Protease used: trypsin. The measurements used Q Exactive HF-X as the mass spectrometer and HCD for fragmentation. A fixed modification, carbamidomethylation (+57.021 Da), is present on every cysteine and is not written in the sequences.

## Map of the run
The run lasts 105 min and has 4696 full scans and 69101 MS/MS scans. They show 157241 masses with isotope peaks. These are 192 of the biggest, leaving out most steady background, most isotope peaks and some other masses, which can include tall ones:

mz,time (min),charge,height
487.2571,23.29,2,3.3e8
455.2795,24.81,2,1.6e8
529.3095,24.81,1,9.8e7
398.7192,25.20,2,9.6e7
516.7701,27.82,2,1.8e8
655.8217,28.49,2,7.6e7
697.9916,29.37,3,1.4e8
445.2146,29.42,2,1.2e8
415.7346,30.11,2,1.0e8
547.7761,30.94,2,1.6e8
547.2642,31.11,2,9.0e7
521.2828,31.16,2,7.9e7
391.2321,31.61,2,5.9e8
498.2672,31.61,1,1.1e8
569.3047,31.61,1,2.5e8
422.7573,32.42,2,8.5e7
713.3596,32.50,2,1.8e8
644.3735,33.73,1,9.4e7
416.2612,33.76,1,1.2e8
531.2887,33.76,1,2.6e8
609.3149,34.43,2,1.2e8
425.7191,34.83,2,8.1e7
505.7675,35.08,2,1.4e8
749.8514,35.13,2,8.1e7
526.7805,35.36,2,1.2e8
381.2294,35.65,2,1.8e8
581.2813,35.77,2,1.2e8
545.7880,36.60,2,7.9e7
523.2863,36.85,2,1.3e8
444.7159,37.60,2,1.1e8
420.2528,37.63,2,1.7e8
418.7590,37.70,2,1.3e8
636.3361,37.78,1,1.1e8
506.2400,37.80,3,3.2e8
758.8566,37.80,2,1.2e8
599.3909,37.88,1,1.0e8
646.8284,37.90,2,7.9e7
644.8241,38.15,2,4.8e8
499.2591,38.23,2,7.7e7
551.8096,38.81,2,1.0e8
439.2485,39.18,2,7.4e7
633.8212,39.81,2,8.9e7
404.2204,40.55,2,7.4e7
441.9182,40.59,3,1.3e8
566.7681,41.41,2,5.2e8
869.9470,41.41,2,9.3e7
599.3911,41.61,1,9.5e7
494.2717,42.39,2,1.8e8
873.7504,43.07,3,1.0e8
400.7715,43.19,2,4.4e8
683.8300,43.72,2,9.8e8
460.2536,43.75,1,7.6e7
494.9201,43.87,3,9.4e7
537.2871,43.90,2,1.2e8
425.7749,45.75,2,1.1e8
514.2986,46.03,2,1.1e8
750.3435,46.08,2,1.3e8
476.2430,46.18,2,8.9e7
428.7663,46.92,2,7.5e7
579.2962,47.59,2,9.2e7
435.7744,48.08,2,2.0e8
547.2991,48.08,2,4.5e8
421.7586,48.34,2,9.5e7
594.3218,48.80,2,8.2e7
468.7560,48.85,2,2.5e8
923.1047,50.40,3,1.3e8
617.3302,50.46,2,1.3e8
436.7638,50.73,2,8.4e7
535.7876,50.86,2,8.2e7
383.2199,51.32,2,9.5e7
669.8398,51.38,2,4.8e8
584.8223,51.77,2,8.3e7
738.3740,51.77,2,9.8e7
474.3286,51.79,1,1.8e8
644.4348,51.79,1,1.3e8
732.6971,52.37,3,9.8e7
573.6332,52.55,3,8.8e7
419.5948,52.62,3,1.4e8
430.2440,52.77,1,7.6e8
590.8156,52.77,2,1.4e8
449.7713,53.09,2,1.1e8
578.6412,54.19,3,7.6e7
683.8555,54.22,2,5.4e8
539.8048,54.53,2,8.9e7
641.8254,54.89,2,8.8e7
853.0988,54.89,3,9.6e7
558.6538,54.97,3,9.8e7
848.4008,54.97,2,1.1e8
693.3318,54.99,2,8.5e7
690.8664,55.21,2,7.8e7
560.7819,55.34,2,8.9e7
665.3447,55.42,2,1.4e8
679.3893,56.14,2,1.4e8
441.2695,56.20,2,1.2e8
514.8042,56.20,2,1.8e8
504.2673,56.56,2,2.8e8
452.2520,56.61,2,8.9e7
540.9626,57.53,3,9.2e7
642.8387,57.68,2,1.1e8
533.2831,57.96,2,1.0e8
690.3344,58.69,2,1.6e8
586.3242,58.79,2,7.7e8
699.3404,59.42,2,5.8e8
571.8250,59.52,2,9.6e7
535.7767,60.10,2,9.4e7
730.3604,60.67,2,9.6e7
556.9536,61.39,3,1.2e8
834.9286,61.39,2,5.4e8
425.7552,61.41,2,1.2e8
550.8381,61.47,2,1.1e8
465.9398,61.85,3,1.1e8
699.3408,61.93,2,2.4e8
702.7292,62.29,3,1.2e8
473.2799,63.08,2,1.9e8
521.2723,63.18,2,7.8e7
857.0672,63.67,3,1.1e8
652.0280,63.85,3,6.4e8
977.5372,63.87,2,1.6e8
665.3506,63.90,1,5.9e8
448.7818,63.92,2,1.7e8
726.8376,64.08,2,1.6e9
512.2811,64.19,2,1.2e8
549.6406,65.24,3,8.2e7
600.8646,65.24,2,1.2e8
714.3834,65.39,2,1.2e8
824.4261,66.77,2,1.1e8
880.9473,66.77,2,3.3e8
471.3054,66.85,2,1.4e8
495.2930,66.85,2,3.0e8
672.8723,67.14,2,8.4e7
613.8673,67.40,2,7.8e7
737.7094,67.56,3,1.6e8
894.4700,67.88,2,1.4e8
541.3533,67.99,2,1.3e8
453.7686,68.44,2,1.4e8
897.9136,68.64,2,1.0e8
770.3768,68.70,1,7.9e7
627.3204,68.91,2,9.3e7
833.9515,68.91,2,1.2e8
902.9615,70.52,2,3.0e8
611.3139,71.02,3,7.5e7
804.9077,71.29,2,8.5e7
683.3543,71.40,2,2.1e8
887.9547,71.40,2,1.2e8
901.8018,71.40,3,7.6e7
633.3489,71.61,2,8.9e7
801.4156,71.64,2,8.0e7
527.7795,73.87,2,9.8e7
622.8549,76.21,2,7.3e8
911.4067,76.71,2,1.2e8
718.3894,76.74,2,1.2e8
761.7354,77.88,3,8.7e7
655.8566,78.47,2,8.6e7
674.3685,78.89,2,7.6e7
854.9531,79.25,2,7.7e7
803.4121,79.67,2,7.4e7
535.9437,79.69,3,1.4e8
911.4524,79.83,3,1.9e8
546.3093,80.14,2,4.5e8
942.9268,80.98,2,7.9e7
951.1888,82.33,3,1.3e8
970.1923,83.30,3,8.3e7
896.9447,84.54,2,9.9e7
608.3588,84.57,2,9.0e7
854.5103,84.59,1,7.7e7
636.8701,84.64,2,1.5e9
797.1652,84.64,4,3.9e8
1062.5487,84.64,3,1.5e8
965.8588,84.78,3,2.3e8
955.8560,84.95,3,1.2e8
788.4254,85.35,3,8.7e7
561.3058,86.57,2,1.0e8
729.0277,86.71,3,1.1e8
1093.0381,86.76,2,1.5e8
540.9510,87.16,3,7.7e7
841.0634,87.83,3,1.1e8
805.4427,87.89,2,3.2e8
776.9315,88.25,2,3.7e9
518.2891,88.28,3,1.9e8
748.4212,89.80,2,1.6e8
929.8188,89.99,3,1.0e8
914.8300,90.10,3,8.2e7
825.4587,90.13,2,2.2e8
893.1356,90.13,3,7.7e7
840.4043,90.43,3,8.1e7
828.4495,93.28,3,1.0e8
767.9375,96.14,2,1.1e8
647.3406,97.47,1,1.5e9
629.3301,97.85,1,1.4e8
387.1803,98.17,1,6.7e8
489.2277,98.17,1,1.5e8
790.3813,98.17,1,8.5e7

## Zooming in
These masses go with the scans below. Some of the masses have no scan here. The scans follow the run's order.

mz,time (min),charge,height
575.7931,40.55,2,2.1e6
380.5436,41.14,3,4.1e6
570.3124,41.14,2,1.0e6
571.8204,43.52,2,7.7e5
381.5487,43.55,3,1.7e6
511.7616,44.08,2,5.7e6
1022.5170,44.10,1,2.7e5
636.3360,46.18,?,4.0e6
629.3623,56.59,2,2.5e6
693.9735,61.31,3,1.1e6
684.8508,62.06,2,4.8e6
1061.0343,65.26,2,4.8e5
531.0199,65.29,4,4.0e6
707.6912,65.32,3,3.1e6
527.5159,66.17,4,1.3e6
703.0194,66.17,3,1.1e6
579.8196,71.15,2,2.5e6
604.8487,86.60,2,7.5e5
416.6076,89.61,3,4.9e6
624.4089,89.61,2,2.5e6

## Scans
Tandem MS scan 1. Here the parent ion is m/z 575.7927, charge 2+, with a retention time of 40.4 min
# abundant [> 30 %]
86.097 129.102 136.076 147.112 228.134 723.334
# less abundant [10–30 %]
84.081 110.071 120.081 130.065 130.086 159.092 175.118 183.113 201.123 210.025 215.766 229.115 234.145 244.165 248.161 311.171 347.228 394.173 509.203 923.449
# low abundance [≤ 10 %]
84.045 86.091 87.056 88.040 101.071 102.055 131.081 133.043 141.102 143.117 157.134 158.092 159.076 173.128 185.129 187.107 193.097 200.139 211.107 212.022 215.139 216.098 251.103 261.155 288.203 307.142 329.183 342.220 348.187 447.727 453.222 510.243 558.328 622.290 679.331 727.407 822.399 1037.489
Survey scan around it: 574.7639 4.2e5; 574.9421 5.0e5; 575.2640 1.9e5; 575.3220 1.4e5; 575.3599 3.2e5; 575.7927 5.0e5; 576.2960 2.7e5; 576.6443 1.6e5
Peaks accounted for:
86.097	L/I immonium
228.134	b2+
129.102	y1-H2O+
147.112	y1+
723.334	y6+
923.449	y8+
84.081	K-NH3 immonium
130.086	y1-NH3+
394.173	y3+
509.203	y4+
311.171	b3-H2O+
822.399	y7+
200.139	a2+
1037.489	y9+
87.056	N immonium
211.107	b2-NH3+
329.183	b3+
307.142	y2+
510.243	y9-H2O++
88.040	D immonium
133.043	C(cam) immonium
622.290	y5+
453.222	y8-H2O++
Candidates, best first:
#1 LNTVTLDSCK (prob. 0.99)

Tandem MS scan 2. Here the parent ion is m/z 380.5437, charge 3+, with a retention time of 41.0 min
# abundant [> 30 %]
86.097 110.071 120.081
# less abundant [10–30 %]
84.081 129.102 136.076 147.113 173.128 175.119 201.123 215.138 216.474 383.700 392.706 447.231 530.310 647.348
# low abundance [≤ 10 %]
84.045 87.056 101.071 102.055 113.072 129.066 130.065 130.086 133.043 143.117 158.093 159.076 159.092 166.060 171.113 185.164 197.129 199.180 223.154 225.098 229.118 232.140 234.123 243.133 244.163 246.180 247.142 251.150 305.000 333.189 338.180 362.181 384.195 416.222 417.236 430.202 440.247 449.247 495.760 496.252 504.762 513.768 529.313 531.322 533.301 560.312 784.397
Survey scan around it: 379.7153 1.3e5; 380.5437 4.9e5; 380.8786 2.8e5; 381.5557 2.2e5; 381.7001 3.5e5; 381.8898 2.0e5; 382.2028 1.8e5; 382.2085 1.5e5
Peaks accounted for:
86.097	L/I immonium
110.071	H immonium
201.123	int(SL)
647.348	y6+
392.706	y7++
215.138	a2+
175.119	y1+
173.128	int(SL-CO)
383.700	y7-H2O++
447.231	y4+
251.150	int(LH)
560.312	y5+
504.762	y9-H2O++
84.045	E-H2O immonium
102.055	E immonium
243.133	b2+
333.189	y3+
384.195	y7-NH3++
449.247	y8++
784.397	y7+
225.098	int(HS)
513.768	y9++
223.154	int(LH-CO)
232.140	y2+
440.247	y8-H2O++
338.180	int(LHS)
87.056	N immonium
430.202	y4-NH3+
158.093	y1-NH3+
159.076	int(TG)
247.142	b4++
Candidates, best first:
#1 LELHSLNTGR (prob. 0.99)

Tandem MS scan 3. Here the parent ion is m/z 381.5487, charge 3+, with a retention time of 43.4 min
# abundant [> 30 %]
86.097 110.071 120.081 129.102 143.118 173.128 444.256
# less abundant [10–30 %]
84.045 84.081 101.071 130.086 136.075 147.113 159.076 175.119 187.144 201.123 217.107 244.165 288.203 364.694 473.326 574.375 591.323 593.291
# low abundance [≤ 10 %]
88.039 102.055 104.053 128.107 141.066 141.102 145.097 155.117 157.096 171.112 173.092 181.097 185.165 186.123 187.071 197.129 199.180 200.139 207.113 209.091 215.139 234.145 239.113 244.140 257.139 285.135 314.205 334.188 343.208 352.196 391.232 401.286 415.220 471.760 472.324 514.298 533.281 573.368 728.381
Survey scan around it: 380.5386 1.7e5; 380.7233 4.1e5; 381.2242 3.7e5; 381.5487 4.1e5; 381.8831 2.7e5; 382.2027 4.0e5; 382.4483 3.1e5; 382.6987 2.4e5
Peaks accounted for:
86.097	L/I immonium
173.128	a2+
110.071	H immonium
444.256	y4+
120.081	F immonium
591.323	y5+
175.119	y1+
364.694	y6++
187.144	int(IT-CO)
201.123	b2+
415.220	y7++
239.113	int(TH)
728.381	y6+
285.135	int(HF)
145.097	int(AT-CO)
352.196	int(ITH)
173.092	int(AT)
334.188	int(ITH-H2O)
215.139	int(IT)
471.760	y8++
257.139	int(HF-CO)
314.205	b3+
197.129	int(IT-H2O)
Candidates, best first:
#1 TVITHFPATR (prob. 0.99)

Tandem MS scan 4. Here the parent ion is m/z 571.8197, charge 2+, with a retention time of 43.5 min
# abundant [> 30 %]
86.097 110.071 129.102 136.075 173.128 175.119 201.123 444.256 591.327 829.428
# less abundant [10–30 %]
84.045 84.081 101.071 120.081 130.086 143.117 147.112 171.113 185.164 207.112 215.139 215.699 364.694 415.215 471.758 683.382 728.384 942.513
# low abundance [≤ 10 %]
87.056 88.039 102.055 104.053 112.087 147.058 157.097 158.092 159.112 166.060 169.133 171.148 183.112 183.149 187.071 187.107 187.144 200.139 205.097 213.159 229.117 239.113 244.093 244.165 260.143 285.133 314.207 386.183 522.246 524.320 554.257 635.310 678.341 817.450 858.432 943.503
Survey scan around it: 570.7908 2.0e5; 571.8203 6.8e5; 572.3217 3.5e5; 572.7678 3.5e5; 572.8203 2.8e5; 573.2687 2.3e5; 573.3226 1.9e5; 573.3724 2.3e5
Same neutral mass as scan 3, in a different charge state and at about the same time. Shared peaks include that scan's b3+, y1+, y4+, y5+, y6+, y6++, y7++ and y8++.
Peaks accounted for:
86.097	L/I immonium
173.128	a2+
201.123	b2+
110.071	H immonium
444.256	y4+
175.119	y1+
591.327	y5+
829.428	y7+
364.694	y6++
728.384	y6+
942.513	y8+
120.081	F immonium
471.758	y8++
415.215	y7++
215.139	int(IT)
185.164	int(VI-CO)
239.113	int(TH)
314.207	b3+
386.183	int(THF)
187.144	int(IT-CO)
112.087	R-NH3 immonium
183.112	b2-H2O+
285.133	int(HF)
213.159	int(VI)
158.092	y1-NH3+
Candidates, best first:
#1 TVITHFPATR (prob. 0.99)

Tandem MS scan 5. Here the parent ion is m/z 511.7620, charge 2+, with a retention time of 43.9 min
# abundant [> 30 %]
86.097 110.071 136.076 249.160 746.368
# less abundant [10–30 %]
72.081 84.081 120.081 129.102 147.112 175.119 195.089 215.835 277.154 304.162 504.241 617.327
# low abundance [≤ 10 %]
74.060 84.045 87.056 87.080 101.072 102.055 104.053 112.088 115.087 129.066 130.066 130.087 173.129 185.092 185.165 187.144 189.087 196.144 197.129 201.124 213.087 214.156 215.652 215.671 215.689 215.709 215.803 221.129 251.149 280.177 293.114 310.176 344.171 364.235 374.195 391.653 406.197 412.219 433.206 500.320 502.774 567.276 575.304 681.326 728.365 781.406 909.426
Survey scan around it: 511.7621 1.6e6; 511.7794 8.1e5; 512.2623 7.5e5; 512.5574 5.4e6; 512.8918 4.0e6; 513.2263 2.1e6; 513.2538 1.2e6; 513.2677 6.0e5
Peaks accounted for:
86.097	L/I immonium
136.076	Y immonium
249.160	a2+
746.368	y6+
277.154	b2+
175.119	y1+
617.327	y5+
504.241	y4+
304.162	y2+
909.426	y7+
84.045	E-H2O immonium
728.365	y6-H2O+
293.114	int(YE)
102.055	E immonium
406.197	b3+
112.088	R-NH3 immonium
433.206	y3+
Candidates, best first:
#1 LYELAEER (prob. 0.99)

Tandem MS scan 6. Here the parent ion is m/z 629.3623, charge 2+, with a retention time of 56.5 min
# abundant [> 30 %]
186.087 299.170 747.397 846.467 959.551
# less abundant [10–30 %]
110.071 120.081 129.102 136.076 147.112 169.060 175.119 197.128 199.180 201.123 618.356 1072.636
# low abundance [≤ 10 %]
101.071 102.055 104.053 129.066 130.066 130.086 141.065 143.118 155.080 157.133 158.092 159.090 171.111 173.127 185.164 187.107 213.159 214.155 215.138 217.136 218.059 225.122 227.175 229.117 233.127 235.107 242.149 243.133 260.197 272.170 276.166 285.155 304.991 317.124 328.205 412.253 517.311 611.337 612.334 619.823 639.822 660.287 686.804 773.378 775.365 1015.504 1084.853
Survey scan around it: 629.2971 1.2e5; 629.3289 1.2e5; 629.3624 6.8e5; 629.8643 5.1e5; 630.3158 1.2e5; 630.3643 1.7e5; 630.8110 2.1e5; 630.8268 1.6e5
Peaks accounted for: no assignments
Candidates, best first: none found

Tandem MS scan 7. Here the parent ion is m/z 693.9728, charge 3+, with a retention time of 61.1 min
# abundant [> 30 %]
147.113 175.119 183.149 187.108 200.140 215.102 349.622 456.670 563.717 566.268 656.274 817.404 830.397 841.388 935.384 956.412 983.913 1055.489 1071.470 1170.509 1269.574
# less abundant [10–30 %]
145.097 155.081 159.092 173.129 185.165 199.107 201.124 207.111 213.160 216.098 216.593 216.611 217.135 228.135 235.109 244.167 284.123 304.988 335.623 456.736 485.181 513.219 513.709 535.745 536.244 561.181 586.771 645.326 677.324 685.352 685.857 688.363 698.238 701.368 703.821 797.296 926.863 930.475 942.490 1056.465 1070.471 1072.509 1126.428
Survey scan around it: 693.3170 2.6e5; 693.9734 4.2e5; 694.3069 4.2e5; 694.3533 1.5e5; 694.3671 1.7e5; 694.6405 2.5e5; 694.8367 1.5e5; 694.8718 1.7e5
Peaks accounted for:
1170.509	y9+
841.388	y6+
956.412	y7+
983.913	y16++
656.274	y16+++
566.268	y4+
183.149	a2+
935.384	y15++
175.119	y1+
1055.489	y8+
1269.574	y10+
561.181	int(PCDGM)
698.238	int(PCDGMH)
703.821	y11++
513.219	b9++
926.863	y15-NH3++
Candidates, best first:
#1 IPCDGMHVDVDFQNNYR (prob. 0.99)

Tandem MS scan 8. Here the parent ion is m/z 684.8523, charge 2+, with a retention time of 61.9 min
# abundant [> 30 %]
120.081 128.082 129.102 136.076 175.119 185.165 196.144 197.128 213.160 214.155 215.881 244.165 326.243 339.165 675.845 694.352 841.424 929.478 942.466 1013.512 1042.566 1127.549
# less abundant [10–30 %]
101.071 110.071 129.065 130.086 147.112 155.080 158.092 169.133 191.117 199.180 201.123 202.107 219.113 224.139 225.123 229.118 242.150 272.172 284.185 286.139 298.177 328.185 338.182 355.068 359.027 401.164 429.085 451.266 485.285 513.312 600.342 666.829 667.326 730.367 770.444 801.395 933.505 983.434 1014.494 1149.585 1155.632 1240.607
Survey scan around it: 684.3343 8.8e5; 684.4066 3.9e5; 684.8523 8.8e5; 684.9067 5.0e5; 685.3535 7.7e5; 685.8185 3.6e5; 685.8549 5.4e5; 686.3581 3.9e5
Peaks accounted for:
120.081	F immonium
136.076	Y immonium
175.119	y1+
675.845	prec-NH3++
983.434	b9+
770.444	y7+
191.117	a2+
101.071	Q immonium
933.505	y8+
158.092	y1-NH3+
219.113	b2+
1149.585	y10+
272.172	y2+
298.177	int(SLP)
600.342	y5+
Candidates, best first:
#1 FASEYGLQSLPR selected as M+1 (prob. 0.80)

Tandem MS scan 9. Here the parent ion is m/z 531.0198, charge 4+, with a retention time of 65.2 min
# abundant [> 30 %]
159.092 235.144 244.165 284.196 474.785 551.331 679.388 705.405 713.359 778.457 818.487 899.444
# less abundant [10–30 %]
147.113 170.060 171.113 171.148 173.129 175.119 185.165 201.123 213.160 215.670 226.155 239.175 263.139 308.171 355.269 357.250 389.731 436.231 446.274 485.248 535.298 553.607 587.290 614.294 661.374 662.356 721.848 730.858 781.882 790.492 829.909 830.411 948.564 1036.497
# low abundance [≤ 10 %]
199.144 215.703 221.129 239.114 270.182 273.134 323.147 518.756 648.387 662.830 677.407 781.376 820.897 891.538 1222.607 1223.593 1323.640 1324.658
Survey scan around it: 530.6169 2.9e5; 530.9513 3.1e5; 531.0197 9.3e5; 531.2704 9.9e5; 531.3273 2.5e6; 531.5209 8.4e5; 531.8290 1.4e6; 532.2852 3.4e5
Peaks accounted for: no assignments
Candidates, best first: not identified

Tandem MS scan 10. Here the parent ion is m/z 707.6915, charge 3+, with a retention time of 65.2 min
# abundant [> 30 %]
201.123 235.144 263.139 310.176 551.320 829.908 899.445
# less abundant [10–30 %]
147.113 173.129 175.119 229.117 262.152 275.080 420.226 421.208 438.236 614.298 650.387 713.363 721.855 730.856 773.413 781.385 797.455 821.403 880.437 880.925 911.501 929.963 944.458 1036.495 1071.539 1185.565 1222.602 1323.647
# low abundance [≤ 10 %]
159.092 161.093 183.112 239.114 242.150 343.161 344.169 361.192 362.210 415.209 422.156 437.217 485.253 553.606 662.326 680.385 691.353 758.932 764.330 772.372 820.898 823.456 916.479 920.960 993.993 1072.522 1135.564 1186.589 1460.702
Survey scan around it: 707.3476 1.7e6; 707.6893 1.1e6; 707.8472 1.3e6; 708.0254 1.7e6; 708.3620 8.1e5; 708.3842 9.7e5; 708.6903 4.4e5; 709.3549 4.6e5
Peaks accounted for: no assignments
Candidates, best first: no reliable match

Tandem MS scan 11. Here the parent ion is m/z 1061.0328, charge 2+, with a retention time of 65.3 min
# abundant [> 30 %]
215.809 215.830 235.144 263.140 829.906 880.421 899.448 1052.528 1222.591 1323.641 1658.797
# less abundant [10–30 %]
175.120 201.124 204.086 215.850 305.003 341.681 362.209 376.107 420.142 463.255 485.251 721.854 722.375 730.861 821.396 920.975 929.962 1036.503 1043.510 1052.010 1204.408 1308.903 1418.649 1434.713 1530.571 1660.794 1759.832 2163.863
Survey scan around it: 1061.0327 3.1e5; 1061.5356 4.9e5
Peaks accounted for: no assignments
Candidates, best first: no reliable match

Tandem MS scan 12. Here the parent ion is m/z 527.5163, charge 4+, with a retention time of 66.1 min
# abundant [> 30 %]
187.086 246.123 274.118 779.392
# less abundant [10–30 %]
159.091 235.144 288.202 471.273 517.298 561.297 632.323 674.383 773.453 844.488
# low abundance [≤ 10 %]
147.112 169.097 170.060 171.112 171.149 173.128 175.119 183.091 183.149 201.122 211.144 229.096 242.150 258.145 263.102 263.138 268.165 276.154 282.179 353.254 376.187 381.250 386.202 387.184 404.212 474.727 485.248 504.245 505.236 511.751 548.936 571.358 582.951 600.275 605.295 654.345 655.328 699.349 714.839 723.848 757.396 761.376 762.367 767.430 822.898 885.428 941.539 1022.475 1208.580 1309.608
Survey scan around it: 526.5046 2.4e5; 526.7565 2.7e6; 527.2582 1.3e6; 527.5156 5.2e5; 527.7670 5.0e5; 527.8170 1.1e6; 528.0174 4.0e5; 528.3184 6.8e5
Peaks accounted for:
235.144	a2+
159.091	W immonium
699.349	y5+
885.428	y6+
485.248	y3+
822.898	y13++
600.275	y4+
548.936	y13+++
723.848	y11++
263.138	b2+
175.119	y1+
1022.475	y7+
1309.608	y10+
655.328	y10++
714.839	y11-H2O++
1208.580	y9+
511.751	y7++
Candidates, best first:
#1 YVVTPTHTSVHWVDFYR (prob. 0.99)

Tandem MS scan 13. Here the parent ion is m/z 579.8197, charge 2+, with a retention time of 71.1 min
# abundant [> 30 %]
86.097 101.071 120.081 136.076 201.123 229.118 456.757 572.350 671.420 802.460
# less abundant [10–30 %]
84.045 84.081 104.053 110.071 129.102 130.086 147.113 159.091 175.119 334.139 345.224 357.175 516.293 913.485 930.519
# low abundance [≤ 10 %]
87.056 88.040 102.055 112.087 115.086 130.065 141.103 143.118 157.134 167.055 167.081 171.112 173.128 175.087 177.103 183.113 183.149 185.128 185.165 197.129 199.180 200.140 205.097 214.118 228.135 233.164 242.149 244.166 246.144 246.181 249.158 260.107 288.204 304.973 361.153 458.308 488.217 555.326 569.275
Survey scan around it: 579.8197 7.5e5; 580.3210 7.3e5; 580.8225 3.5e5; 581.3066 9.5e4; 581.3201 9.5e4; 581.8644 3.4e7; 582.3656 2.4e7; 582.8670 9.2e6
Peaks accounted for:
201.123	a2+
86.097	L/I immonium
802.460	y7+
101.071	Q immonium
671.420	y6+
572.350	y5+
229.118	b2+
84.045	Q-NH3 immonium
357.175	b3+
930.519	y8+
345.224	y3+
175.119	y1+
104.053	M immonium
913.485	y8-NH3+
458.308	y4+
143.118	int(IG-CO)
242.149	int(LQ)
288.204	y2+
171.112	int(IG)
488.217	b4+
214.118	int(VN)
228.135	int(NI)
88.040	a1+
555.326	y5-NH3+
87.056	N immonium
260.107	int(QM)
200.140	int(NI-CO)
112.087	R-NH3 immonium
569.275	b5-H2O+
Candidates, best first:
#1 DLQMVNIGLR (prob. 0.99)

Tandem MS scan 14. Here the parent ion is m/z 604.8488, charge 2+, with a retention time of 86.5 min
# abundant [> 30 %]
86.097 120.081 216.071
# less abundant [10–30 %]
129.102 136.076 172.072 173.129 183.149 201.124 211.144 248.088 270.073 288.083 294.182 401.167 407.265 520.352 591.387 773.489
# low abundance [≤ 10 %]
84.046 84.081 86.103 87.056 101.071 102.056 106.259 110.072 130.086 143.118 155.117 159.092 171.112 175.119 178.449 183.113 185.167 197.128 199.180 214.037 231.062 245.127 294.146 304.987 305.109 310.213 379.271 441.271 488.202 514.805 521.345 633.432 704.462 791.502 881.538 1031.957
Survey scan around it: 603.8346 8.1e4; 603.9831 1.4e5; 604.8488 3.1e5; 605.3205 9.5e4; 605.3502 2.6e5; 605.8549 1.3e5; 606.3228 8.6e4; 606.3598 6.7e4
Peaks accounted for:
86.097	L/I immonium
407.265	b4+
520.352	b5+
173.129	int(SL-CO)
183.149	a2+
172.072	int(GN)
211.144	b2+
201.124	int(SL)
248.088	y2+
294.182	int(PPV)
591.387	int(PPVILA)
773.489	b8-H2O+
288.083	y3-NH3+
401.167	y4-NH3+
143.118	int(LG-CO)
197.128	int(PV)
305.109	y3+
87.056	N immonium
231.062	y2-NH3+
183.113	int(SL-H2O)
379.271	a4+
171.112	int(LG)
791.502	b8+
633.432	b6+
310.213	int(PVI)
488.202	y5-NH3+
Candidates, best first:
#1 LPPVILASLGND (prob. 0.99)

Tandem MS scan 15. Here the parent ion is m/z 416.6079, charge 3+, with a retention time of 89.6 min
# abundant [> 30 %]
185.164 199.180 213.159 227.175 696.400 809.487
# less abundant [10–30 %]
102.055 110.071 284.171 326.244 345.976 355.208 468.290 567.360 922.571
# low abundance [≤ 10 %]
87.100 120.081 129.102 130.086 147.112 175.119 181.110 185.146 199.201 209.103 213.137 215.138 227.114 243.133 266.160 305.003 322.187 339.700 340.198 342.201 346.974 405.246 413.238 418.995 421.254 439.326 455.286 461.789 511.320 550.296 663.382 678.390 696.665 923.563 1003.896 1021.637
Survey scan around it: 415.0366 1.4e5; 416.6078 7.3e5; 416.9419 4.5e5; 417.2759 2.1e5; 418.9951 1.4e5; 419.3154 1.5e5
Peaks accounted for:
199.180	a2+
185.164	int(IV-CO)
213.159	int(IV)
809.487	y7+
227.175	b2+
696.400	y6+
284.171	y2+
567.360	y5+
468.290	y4+
355.208	y3+
326.244	b3+
922.571	y8+
110.071	H immonium
102.055	E immonium
209.103	int(AH)
266.160	y2-H2O+
243.133	int(LE)
461.789	y8++
405.246	y7++
147.112	y1+
455.286	int(VLLE)
439.326	b4+
678.390	y6-H2O+
511.320	y9++
342.201	int(LEV)
130.086	y1-NH3+
215.138	int(LE-CO)
421.254	int(VLAH)
322.187	int(LAH)
339.700	y6-H2O++
129.102	y1-H2O+
413.238	int(EVLA)
181.110	int(AH-CO)
1021.637	y9+
Candidates, best first:
#1 LIVLLEVLAHK (prob. 0.99)

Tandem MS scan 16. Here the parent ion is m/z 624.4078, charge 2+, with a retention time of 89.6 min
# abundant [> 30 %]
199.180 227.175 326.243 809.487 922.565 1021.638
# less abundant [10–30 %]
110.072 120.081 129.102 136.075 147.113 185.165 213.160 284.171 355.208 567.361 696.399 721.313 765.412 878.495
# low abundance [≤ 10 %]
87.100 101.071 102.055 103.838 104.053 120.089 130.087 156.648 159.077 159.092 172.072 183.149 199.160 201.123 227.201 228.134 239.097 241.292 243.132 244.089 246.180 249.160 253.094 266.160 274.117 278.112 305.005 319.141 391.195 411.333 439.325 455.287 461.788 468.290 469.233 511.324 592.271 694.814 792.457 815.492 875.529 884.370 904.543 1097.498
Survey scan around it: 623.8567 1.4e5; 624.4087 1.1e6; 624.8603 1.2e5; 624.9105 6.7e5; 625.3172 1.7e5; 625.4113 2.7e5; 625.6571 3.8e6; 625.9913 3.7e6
Same neutral mass as scan 15, at another charge and at about the same time. Shared peaks include that scan's y4+, y5+, y6+, y7+, y8+, y8++, y9+ and y9++.
Peaks accounted for:
199.180	a2+
227.175	b2+
1021.638	y9+
809.487	y7+
326.243	b3+
922.565	y8+
696.399	y6+
129.102	y1-H2O+
284.171	y2+
213.160	int(IV)
147.113	y1+
185.165	int(IV-CO)
567.361	y5+
355.208	y3+
110.072	H immonium
511.324	y9++
439.325	b4+
455.287	int(VLLE)
468.290	y4+
411.333	a4+
102.055	E immonium
266.160	y2-H2O+
130.087	y1-NH3+
792.457	y7-NH3+
243.132	int(LE)
461.788	y8++
Candidates, best first:
#1 LIVLLEVLAHK (prob. 0.99)

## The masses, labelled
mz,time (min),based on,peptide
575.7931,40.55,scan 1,LNTVTLDSCK
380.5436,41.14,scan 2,LELHSLNTGR
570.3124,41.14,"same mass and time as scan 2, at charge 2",LELHSLNTGR
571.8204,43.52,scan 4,TVITHFPATR
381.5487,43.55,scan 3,TVITHFPATR
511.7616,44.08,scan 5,LYELAEER
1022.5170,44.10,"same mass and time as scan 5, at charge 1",LYELAEER
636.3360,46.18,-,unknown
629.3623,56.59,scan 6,unknown
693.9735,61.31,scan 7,IPCDGMHVDVDFQNNYR
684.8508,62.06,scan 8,FASEYGLQSLPR selected as M+1 (uncertain)
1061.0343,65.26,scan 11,unknown
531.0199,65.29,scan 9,unknown
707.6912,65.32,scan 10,unknown
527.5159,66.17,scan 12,YVVTPTHTSVHWVDFYR
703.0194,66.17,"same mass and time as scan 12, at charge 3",YVVTPTHTSVHWVDFYR
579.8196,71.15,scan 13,DLQMVNIGLR
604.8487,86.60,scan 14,LPPVILASLGND
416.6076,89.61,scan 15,LIVLLEVLAHK
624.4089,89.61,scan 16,LIVLLEVLAHK